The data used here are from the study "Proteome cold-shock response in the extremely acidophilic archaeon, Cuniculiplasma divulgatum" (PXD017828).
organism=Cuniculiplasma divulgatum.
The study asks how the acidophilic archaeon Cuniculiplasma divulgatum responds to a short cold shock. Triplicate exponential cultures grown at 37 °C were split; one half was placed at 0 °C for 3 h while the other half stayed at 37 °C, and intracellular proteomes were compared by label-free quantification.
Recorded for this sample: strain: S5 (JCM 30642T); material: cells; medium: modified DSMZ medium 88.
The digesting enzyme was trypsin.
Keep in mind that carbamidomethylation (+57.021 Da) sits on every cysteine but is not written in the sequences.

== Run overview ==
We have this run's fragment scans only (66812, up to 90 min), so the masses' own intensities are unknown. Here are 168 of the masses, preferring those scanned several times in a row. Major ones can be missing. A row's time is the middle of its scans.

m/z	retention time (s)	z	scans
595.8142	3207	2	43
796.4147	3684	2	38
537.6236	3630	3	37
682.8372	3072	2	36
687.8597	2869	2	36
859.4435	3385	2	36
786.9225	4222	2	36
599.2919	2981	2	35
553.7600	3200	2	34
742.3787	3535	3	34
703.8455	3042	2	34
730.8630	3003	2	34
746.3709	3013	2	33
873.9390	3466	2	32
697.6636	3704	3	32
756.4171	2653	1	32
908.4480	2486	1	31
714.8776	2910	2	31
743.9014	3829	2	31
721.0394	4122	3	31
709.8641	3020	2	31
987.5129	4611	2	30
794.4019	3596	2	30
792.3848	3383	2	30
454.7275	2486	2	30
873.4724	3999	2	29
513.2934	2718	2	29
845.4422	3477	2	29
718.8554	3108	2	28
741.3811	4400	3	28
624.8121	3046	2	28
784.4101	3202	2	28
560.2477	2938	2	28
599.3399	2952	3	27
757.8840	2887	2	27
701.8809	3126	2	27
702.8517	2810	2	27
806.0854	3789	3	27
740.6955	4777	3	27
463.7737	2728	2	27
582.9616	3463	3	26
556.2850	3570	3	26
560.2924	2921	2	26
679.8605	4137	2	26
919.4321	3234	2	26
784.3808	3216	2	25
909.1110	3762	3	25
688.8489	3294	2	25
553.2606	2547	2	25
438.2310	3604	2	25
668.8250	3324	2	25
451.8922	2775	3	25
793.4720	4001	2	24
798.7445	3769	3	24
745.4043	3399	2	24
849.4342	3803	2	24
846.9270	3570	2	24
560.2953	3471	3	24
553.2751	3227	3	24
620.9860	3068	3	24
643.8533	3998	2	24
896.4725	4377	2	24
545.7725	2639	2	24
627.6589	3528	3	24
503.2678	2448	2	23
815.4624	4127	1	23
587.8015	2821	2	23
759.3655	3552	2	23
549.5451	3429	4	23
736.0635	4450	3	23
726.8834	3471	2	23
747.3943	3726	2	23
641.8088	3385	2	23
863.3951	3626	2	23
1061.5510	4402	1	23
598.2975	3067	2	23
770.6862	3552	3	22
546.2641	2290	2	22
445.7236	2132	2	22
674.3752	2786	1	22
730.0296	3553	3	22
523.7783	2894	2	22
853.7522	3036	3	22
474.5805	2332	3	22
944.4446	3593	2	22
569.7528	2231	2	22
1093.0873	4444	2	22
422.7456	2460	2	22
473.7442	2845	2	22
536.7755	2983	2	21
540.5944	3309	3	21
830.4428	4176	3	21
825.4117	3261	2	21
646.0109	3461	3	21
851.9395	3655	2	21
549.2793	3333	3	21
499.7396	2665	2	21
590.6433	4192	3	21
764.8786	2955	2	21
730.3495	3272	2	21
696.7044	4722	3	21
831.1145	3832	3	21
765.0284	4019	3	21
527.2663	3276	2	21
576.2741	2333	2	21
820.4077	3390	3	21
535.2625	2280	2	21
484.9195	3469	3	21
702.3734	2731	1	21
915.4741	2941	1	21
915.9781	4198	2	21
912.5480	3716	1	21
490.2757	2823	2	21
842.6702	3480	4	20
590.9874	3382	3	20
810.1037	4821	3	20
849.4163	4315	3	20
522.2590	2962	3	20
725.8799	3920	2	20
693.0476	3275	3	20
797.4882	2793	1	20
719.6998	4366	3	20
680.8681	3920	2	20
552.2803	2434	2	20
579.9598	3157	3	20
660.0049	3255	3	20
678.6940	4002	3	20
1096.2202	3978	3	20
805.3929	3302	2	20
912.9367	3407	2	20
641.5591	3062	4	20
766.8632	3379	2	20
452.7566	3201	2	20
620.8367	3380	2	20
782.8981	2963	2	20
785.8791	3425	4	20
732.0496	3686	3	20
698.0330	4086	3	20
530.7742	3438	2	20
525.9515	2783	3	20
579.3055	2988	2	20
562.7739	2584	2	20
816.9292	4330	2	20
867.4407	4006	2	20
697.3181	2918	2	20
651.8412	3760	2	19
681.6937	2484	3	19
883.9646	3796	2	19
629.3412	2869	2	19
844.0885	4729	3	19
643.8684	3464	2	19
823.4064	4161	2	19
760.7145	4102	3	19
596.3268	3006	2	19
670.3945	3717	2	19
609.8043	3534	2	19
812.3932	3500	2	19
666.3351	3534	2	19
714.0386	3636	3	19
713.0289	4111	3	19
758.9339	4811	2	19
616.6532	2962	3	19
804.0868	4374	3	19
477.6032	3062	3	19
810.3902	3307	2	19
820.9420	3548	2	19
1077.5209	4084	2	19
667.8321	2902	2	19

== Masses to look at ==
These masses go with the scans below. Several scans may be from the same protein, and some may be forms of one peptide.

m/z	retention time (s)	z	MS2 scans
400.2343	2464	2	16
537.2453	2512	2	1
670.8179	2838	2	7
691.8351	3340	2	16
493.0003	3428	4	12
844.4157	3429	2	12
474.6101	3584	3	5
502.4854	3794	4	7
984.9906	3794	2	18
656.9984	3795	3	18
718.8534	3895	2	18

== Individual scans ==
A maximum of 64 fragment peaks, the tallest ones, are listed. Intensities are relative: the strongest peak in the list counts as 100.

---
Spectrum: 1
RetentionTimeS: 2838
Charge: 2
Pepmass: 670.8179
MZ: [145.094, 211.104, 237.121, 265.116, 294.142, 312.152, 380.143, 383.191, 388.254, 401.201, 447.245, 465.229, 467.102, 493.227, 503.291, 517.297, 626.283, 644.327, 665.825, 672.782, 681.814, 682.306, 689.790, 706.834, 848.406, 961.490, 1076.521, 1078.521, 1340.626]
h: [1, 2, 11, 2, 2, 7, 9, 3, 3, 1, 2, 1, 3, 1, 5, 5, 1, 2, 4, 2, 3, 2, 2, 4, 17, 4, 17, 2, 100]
Ranking:
1) TYDICNAGLASR: good, 90%
Source protein: DUF302 domain-containing protein (CSP5_1827, A0A1N5WJ66)
Fragment ions: 237.12 [a2], 265.12 [b2], 380.14 [b3], 465.23 [a4], 493.23 [b4], 503.29 [y5], 848.41 [y8], 961.49 [y9], 1076.52 [y10], 1340.63 [parent]

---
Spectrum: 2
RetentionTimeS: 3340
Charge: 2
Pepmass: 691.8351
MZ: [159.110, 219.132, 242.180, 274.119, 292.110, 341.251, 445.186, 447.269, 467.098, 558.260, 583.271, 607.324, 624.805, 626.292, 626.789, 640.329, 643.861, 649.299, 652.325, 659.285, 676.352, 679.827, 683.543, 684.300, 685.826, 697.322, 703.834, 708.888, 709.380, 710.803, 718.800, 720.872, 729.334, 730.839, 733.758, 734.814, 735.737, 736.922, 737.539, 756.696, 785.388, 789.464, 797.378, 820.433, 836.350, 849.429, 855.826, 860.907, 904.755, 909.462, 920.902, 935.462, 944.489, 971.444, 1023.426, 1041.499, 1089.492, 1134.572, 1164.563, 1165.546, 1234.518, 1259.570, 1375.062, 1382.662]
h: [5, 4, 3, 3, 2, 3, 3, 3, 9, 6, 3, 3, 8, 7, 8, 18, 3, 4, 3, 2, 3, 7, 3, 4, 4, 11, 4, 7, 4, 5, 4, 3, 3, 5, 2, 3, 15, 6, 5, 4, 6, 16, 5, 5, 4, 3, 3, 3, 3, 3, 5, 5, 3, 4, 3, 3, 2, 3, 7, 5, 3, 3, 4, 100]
Ranking:
1) KIVNSFMDNDSI: good, 90%
Source protein: DUF302 domain-containing protein (CSP5_1827, A0A1N5WJ66)
Fragment ions: 219.13 [y2], 242.18 [b2], 341.25 [b3], 626.29 [b11^2+], 626.79 [b11^2+ M+1], 820.43 [b7], 935.46 [b8], 1234.52 [b11-NH3], 1382.66 [parent]

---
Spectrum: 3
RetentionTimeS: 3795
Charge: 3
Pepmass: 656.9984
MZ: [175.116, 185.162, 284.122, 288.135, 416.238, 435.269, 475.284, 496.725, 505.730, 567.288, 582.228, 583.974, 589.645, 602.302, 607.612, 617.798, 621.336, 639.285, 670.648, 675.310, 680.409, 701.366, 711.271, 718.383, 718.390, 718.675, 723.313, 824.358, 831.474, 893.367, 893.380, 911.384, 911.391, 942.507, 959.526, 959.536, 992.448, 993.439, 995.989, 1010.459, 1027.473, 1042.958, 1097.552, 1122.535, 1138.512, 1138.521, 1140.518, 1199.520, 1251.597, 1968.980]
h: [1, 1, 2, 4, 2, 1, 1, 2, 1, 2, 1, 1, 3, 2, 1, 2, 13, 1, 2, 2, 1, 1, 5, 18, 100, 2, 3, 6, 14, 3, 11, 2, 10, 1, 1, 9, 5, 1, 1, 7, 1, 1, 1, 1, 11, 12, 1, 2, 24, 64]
Ranking:
1) NAGDHSEISVQLPGEIFR: firm, 99%
Source protein: DUF302 domain-containing protein (CSP5_1827, A0A1N5WJ66)
Fragment ions: 175.12 [y1], 284.12 [int PGE], 416.24 [y7^2+], 435.27 [y3], 496.73 [b10-H2O^2+], 505.73 [b10^2+], 582.23 [b6], 617.80 [b12-NH3^2+], 621.34 [y5], 701.37 [y6-NH3], 711.27 [b7], 718.39 [y6], 824.36 [b8], 831.47 [y7], 893.38 [b9-H2O], 911.38 [b9], 942.51 [y8-NH3], 959.54 [y8], 992.45 [b10-H2O], 993.44 [b10-NH3], 1010.46 [b10], 1138.51 [b11], 1251.60 [b12], 1968.98 [parent]

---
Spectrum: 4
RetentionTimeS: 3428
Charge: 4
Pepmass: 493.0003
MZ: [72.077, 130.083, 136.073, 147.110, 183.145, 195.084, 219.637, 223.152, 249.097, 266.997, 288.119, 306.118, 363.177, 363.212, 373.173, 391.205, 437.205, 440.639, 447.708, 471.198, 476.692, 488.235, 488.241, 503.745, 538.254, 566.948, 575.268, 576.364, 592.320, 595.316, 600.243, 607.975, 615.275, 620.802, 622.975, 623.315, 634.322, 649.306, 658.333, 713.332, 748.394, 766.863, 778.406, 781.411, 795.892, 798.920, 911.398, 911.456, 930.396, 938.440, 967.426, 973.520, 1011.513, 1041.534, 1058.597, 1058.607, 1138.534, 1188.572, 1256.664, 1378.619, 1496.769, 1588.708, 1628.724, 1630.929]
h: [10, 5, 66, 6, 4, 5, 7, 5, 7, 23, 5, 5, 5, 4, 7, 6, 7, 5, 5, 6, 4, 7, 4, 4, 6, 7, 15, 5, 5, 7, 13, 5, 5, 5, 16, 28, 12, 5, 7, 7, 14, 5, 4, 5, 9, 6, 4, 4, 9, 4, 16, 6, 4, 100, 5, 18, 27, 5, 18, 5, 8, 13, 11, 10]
Ranking:
1) NAGDHSEISVQLPGEIFR: tentative, 60%
Source protein: DUF302 domain-containing protein (CSP5_1827, A0A1N5WJ66), if the peptide is right
Fragment ions: 911.40 [b9], 1058.60 [y9], 1138.53 [b11]

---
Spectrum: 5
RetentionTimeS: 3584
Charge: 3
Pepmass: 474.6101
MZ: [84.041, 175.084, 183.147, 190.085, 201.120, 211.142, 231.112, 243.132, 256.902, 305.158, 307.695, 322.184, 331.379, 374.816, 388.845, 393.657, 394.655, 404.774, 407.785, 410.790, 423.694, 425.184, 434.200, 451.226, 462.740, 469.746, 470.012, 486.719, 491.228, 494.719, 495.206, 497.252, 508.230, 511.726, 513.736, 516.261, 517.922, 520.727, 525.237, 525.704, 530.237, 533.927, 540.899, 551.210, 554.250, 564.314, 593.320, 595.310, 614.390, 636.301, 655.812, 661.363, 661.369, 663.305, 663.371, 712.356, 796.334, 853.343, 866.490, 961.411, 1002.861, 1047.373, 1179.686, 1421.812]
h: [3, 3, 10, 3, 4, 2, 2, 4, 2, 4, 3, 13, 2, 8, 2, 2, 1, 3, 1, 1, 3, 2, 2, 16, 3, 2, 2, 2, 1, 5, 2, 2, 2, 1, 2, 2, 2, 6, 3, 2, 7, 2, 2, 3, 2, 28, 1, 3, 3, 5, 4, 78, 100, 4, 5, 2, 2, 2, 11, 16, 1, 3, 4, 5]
Ranking:
1) LESLLPCHLIVK: tentative, 60%
Source protein: DUF302 domain-containing protein (CSP5_1827, A0A1N5WJ66), if the peptide is right
Fragment ions: 243.13 [b2], 866.49 [y7], 1179.69 [y10], 1421.81 [parent]

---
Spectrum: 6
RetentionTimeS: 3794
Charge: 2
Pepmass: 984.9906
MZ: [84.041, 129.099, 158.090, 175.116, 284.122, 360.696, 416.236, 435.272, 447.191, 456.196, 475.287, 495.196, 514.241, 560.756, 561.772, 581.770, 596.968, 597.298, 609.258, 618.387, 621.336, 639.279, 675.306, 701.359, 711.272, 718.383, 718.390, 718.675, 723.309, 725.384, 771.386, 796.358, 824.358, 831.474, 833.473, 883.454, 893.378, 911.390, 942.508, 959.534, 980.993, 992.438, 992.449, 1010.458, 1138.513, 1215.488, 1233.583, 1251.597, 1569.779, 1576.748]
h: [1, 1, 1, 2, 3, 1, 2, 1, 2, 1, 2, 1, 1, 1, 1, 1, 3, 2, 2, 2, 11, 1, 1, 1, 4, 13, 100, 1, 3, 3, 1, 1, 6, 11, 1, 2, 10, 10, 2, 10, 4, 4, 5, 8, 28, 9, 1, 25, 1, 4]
Same neutral mass as scan 3, at another charge and at about the same time. Shared peaks include scan 3's b11, b12, y1, y3, y5, y6, y7 and y8.
Ranking:
1) NAGDHSEISVQLPGEIFR: firm, 99%
Source protein: DUF302 domain-containing protein (CSP5_1827, A0A1N5WJ66)
Fragment ions: 158.09 [a2], 175.12 [y1], 435.27 [y3], 447.19 [b9-H2O^2+], 456.20 [b9^2+], 495.20 [b5], 560.76 [b11-H2O^2+], 621.34 [y5], 701.36 [y6-NH3], 711.27 [b7], 718.39 [y6], 796.36 [a8], 824.36 [b8], 831.47 [y7], 883.45 [y16-H2O^2+], 893.38 [b9-H2O], 911.39 [b9], 942.51 [y8-NH3], 959.53 [y8], 992.45 [b10-H2O], 1010.46 [b10], 1138.51 [b11], 1233.58 [b12-H2O], 1251.60 [b12]

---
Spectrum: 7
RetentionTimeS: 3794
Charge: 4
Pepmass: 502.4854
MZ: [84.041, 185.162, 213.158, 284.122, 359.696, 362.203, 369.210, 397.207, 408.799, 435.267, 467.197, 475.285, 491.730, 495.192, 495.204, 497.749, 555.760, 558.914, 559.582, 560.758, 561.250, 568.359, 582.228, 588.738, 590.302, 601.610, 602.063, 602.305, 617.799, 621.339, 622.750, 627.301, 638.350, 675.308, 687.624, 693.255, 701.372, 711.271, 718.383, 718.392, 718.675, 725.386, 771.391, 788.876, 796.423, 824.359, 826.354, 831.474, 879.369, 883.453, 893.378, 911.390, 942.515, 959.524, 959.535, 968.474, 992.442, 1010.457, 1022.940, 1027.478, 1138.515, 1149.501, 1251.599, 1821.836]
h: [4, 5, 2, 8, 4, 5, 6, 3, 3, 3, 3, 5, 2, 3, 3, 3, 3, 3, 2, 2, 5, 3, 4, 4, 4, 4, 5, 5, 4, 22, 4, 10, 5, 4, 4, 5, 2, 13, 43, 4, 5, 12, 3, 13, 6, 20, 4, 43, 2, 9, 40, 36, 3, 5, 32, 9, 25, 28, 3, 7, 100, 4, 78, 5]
Ranking: no reliable match

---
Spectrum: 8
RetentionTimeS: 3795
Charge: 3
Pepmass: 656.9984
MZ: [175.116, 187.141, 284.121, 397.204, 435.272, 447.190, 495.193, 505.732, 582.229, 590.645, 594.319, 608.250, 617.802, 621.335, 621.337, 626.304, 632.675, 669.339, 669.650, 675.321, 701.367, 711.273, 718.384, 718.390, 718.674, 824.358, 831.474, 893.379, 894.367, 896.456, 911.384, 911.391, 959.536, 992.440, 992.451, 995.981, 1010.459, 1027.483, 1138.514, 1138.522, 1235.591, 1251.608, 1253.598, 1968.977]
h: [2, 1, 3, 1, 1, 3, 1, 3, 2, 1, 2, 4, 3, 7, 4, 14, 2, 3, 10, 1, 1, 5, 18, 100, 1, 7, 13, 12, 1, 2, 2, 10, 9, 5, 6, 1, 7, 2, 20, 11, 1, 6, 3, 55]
The same precursor as scan 3 and at about the same time. Shared peaks include that scan's b11, b12, y1, y3, y5, y6, y7 and y8.
Ranking:
1) NAGDHSEISVQLPGEIFR: firm, 99%
Source protein: DUF302 domain-containing protein (CSP5_1827, A0A1N5WJ66)
Fragment ions: 175.12 [y1], 435.27 [y3], 447.19 [b9-H2O^2+], 495.19 [b5], 505.73 [b10^2+], 582.23 [b6], 621.34 [y5], 626.30 [b12^2+], 701.37 [y6-NH3], 711.27 [b7], 718.39 [y6], 824.36 [b8], 831.47 [y7], 893.38 [b9-H2O], 894.37 [b9-NH3], 911.38 [b9], 959.54 [y8], 992.44 [b10-H2O], 1010.46 [b10], 1138.51 [b11], 1251.61 [b12], 1968.98 [parent]

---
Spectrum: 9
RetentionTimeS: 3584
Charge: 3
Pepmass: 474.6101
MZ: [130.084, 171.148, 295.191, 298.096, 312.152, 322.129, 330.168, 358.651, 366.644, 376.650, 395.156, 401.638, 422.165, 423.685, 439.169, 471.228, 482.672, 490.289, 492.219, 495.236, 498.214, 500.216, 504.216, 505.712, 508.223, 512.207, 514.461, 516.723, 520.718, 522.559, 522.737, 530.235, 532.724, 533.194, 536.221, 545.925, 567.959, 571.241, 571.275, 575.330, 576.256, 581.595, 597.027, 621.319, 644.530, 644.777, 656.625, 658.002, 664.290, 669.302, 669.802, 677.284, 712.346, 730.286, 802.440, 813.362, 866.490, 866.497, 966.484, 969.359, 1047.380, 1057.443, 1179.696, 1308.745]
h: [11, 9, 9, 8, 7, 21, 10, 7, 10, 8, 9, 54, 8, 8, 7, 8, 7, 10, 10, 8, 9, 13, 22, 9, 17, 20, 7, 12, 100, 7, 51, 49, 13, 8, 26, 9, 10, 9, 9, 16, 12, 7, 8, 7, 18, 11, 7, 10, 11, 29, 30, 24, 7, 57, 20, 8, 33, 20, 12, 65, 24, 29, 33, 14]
Ranking:
1) LESLLPCHLIVK: good, 90%
Source protein: DUF302 domain-containing protein (CSP5_1827, A0A1N5WJ66)
Fragment ions: 130.08 [y1-NH3], 312.15 [b3-H2O], 330.17 [b3], 490.29 [y8^2+], 866.49 [y7], 1179.70 [y10], 1308.75 [y11]

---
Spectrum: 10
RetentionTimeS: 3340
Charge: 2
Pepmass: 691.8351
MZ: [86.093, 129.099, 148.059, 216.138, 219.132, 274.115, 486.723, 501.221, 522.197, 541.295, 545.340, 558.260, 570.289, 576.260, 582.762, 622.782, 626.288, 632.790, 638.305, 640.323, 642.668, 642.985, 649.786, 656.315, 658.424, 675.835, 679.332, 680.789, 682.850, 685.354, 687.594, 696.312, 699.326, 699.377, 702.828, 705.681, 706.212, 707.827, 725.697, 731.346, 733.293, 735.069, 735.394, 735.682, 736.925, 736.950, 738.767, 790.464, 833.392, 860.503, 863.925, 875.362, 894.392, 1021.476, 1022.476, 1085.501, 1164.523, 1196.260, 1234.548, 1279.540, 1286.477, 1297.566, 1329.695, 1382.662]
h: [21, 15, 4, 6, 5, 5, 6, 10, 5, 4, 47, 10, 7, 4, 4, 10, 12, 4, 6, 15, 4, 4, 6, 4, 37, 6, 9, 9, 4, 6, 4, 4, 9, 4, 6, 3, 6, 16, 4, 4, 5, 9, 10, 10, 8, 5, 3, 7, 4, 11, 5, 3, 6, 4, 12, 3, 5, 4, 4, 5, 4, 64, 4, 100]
Ranking:
1) KIVNSFMDNDSI: tentative, 60%
Source protein: DUF302 domain-containing protein (CSP5_1827, A0A1N5WJ66), if the peptide is right
Fragment ions: 219.13 [y2], 582.76 [b10^2+], 626.29 [b11^2+], 1164.52 [b10], 1234.55 [b11-NH3], 1382.66 [parent]

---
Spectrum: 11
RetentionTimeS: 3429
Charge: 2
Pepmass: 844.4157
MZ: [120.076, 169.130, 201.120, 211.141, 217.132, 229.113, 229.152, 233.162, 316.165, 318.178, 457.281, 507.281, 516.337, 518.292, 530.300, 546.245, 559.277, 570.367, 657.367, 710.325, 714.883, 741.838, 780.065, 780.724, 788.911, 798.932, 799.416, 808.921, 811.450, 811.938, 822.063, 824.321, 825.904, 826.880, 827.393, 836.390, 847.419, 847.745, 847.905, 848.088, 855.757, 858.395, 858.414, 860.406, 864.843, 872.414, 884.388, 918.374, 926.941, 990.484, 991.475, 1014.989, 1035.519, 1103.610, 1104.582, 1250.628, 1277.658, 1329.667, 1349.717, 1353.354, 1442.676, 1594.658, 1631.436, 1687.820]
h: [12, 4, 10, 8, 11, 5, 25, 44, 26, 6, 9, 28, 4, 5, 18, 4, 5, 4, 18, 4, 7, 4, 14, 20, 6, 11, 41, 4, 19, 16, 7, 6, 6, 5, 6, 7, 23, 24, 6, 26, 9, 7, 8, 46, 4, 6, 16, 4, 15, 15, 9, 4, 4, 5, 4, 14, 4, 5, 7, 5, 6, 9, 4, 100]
Ranking:
1) DSGVDESDLLPINASR: good, 90%
Source protein: FAD dependent oxidoreductase (CPM_1854, A0A1R4A9J0)
Fragment ions: 316.17 [y3-NH3], 657.37 [y6], 714.88 [y13^2+], 918.37 [b9], 1329.67 [y12], 1687.82 [parent]

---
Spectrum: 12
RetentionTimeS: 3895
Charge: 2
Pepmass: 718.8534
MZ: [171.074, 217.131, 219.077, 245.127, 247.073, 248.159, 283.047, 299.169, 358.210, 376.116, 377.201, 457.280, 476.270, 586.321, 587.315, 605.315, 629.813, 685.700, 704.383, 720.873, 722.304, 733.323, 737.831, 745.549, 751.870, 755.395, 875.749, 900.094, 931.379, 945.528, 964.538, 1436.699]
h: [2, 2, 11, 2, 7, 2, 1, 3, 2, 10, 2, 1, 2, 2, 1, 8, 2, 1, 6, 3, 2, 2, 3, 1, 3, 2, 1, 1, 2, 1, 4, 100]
Ranking:
1) DMEPFLVEVETK: firm, 99%
Source protein: DUF302 domain-containing protein (CSP5_1827, A0A1N5WJ66)
Fragment ions: 219.08 [a2], 247.07 [b2], 248.16 [y2], 358.21 [int PFL], 376.12 [b3], 377.20 [y3], 457.28 [int PFLV], 476.27 [y4], 586.32 [int PFLVE], 587.32 [y5-H2O], 605.32 [y5], 704.38 [y6], 733.32 [b6], 964.54 [y8], 1436.70 [parent]

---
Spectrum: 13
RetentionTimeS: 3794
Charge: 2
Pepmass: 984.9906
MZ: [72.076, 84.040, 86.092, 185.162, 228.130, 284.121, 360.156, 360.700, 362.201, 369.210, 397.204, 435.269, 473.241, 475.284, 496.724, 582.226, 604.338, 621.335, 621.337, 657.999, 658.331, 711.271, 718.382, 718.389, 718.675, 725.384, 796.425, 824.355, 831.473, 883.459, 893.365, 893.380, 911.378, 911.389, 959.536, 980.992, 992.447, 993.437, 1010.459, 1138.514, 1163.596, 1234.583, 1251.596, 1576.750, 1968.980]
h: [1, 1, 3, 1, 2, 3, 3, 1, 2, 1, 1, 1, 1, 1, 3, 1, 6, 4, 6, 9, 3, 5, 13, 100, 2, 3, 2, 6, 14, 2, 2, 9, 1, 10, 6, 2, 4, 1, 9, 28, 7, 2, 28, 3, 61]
The same precursor as scan 6 and at about the same time. Shared peaks include that scan's b10, b11, b12, y3, y5, y6, y7 and y8.
Ranking:
1) NAGDHSEISVQLPGEIFR: firm, 99%
Source protein: DUF302 domain-containing protein (CSP5_1827, A0A1N5WJ66)
Fragment ions: 435.27 [y3], 496.72 [b10-H2O^2+], 582.23 [b6], 621.34 [y5], 711.27 [b7], 718.39 [y6], 824.36 [b8], 831.47 [y7], 883.46 [y16-H2O^2+], 893.38 [b9-H2O], 911.39 [b9], 959.54 [y8], 992.45 [b10-H2O], 993.44 [b10-NH3], 1010.46 [b10], 1138.51 [b11], 1234.58 [b12-NH3], 1251.60 [b12], 1968.98 [parent]

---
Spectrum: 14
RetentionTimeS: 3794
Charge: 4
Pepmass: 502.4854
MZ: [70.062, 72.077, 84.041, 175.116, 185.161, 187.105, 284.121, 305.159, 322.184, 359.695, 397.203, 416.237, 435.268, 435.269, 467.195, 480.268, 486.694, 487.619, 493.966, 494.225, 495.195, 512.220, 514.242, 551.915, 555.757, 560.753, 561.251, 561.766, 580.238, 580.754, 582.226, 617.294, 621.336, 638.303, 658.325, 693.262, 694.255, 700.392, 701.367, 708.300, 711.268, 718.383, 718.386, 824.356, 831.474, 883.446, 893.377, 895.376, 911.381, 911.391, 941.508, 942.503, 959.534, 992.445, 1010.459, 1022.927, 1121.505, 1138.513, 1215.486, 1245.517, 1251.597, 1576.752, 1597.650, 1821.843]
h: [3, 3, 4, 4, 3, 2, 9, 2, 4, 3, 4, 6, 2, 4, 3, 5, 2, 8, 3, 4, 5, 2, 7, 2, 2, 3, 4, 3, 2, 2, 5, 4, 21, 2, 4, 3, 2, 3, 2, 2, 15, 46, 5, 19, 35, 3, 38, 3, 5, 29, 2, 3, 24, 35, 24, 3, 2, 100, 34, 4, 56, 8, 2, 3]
Ranking: no confident match

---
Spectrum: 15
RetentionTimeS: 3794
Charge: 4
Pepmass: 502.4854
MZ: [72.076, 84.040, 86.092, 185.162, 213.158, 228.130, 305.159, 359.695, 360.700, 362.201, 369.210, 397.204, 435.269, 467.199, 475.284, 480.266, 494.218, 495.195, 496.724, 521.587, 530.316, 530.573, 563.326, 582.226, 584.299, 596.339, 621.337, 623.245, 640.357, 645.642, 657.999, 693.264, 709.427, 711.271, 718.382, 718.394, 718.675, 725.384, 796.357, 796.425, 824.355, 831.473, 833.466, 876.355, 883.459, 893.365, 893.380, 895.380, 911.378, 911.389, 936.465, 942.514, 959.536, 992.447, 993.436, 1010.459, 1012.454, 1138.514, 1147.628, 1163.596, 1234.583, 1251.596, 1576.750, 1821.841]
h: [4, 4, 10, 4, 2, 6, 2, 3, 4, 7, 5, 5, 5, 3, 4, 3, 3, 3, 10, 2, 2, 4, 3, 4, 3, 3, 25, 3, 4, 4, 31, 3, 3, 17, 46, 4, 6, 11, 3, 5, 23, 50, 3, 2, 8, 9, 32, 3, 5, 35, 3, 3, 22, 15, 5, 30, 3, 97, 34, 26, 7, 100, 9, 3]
Ranking: unassigned

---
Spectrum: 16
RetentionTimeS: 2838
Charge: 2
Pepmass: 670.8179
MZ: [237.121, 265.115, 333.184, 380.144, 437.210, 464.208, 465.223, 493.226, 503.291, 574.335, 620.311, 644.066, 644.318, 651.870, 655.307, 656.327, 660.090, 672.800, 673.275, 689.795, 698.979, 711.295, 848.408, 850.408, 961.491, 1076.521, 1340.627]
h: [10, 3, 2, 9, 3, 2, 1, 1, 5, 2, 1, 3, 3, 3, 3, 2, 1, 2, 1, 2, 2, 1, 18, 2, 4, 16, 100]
The same precursor as scan 1 and at about the same time. The peaks in common include scan 1's b2, b3, b4, y5, y8, y9 and y10.
Ranking:
1) TYDICNAGLASR: firm, 99%
Source protein: DUF302 domain-containing protein (CSP5_1827, A0A1N5WJ66)
Fragment ions: 237.12 [a2], 265.12 [b2], 333.18 [y3], 380.14 [b3], 493.23 [b4], 503.29 [y5], 574.34 [y6], 848.41 [y8], 961.49 [y9], 1076.52 [y10], 1340.63 [parent]

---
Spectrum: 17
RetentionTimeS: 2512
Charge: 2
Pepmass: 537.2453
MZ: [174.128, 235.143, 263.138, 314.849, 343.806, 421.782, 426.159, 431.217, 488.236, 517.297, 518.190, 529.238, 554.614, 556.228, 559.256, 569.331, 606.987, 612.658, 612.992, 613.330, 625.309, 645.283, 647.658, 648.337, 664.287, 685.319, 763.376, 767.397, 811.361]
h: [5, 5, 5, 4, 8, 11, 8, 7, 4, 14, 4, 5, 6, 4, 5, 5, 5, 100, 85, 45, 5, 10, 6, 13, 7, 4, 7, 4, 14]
Ranking:
1) VYFSDGTER: good, 90%
Source protein: FAD dependent oxidoreductase (CPM_1854, A0A1R4A9J0)
Fragment ions: 235.14 [a2], 263.14 [b2], 559.26 [y5-H2O], 664.29 [y6], 811.36 [y7]

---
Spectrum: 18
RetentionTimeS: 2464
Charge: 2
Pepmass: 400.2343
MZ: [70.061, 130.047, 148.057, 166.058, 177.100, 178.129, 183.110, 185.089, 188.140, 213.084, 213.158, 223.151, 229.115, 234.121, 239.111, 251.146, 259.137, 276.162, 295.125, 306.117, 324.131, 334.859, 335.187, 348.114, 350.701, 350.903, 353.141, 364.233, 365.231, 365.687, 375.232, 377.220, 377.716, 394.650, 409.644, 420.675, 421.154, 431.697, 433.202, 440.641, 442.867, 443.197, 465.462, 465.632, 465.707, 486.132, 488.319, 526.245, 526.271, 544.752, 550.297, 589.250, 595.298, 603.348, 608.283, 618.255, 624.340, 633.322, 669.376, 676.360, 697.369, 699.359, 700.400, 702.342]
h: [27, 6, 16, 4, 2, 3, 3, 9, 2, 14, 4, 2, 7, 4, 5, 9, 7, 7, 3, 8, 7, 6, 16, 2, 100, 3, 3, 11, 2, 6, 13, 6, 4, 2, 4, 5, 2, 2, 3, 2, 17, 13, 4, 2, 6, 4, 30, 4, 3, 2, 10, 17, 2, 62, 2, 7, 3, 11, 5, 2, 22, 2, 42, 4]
Ranking:
1) VPDLVTR: firm, 99%
Source protein: DUF302 domain-containing protein (CSP5_1827, A0A1N5WJ66)
Fragment ions: 185.09 [int PD-CO], 213.08 [int PD], 213.16 [int LV], 229.12 [int DL], 259.14 [y2-NH3], 276.16 [y2], 350.70 [y6^2+], 375.23 [y3], 488.32 [y4], 603.35 [y5], 700.40 [y6]

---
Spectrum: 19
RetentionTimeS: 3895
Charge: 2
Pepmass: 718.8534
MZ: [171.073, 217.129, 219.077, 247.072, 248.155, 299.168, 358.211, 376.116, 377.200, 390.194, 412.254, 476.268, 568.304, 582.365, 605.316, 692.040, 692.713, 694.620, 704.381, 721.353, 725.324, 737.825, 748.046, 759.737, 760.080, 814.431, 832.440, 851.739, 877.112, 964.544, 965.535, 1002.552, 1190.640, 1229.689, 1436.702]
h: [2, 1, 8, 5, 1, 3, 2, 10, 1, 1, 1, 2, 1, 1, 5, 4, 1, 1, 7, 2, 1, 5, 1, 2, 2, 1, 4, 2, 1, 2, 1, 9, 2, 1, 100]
The same precursor as scan 12 and at about the same time. The peaks in common include scan 12's b2, b3, y3, y4, y5, y6 and y8.
Ranking:
1) DMEPFLVEVETK: firm, 99%
Source protein: DUF302 domain-containing protein (CSP5_1827, A0A1N5WJ66)
Fragment ions: 219.08 [a2], 247.07 [b2], 358.21 [int PFL], 376.12 [b3], 377.20 [y3], 476.27 [y4], 605.32 [y5], 704.38 [y6], 964.54 [y8], 1190.64 [y10], 1436.70 [parent]

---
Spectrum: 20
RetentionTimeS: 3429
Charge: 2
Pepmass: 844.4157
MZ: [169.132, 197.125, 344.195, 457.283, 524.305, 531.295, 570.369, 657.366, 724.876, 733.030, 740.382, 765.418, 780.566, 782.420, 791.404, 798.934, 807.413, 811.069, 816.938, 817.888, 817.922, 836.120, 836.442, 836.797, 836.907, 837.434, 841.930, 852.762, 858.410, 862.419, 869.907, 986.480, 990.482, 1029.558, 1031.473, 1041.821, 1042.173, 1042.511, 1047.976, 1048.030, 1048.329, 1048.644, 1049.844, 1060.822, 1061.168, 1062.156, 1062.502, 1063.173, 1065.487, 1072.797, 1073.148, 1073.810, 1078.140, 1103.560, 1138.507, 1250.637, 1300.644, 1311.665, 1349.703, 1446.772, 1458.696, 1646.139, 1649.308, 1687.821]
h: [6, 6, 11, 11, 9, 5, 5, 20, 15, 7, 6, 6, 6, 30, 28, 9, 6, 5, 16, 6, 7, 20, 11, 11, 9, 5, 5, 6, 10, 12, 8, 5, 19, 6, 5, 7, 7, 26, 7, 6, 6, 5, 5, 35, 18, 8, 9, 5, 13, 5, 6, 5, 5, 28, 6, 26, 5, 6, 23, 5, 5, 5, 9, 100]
Ranking:
1) DSGVDESDLLPINASR: tentative, 60%
Source protein: FAD dependent oxidoreductase (CPM_1854, A0A1R4A9J0), if the peptide is right
Fragment ions: 657.37 [y6], 1031.47 [b10], 1311.67 [y12-H2O], 1687.82 [parent]

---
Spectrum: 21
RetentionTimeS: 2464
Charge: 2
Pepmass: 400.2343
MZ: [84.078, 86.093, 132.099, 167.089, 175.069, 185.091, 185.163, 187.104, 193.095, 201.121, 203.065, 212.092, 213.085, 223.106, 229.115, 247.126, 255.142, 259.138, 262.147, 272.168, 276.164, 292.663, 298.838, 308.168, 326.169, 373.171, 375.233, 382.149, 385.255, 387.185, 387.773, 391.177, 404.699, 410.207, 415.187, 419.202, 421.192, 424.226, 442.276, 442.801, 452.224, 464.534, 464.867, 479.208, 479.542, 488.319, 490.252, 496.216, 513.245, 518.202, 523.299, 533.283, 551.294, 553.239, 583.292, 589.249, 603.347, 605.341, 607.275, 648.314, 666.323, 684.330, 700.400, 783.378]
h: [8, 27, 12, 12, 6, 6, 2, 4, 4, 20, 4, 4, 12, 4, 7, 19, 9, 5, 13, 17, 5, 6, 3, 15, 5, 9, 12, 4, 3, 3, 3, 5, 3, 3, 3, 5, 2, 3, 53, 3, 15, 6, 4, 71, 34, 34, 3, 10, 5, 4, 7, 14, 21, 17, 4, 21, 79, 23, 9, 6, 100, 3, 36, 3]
The same precursor as scan 18 and at about the same time. The peaks in common include scan 18's y2, y3, y4, y5 and y6.
Ranking:
1) VPDLVTR: firm, 99%
Source protein: DUF302 domain-containing protein (CSP5_1827, A0A1N5WJ66)
Fragment ions: 259.14 [y2-NH3], 276.16 [y2], 375.23 [y3], 488.32 [y4], 603.35 [y5], 700.40 [y6]

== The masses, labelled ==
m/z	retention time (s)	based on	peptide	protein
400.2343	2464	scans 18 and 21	VPDLVTR	DUF302 domain-containing protein (A0A1N5WJ66)
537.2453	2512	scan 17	VYFSDGTER	FAD dependent oxidoreductase (A0A1R4A9J0)
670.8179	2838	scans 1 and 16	TYDICNAGLASR	DUF302 domain-containing protein (A0A1N5WJ66)
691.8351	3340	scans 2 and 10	KIVNSFMDNDSI	DUF302 domain-containing protein (A0A1N5WJ66)
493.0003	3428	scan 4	NAGDHSEISVQLPGEIFR (uncertain)	DUF302 domain-containing protein (A0A1N5WJ66), if the peptide is right
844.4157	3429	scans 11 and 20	DSGVDESDLLPINASR	FAD dependent oxidoreductase (A0A1R4A9J0)
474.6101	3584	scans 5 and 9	LESLLPCHLIVK	DUF302 domain-containing protein (A0A1N5WJ66)
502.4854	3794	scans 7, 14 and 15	unassigned	-
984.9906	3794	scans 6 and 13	NAGDHSEISVQLPGEIFR	DUF302 domain-containing protein (A0A1N5WJ66)
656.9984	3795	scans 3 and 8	NAGDHSEISVQLPGEIFR	DUF302 domain-containing protein (A0A1N5WJ66)
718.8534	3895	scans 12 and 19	DMEPFLVEVETK	DUF302 domain-containing protein (A0A1N5WJ66)

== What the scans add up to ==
- Scans 1, 2, 3, 6, 8, 9, 12, 13, 16, 18, 19 and 21: 6 peptides of DUF302 domain-containing protein (CSP5_1827, A0A1N5WJ66). These scans cover residues 20-26, 53-64, 72-101, 110-121 and 124-135 of its 135 residues. Scans 4, 5 and 10 may belong here too.
- Scans 11 and 17: 2 peptides of FAD dependent oxidoreductase (CPM_1854, A0A1R4A9J0). These scans cover residues 183-191 and 210-225 of its 400 residues. Scan 20 may belong here too.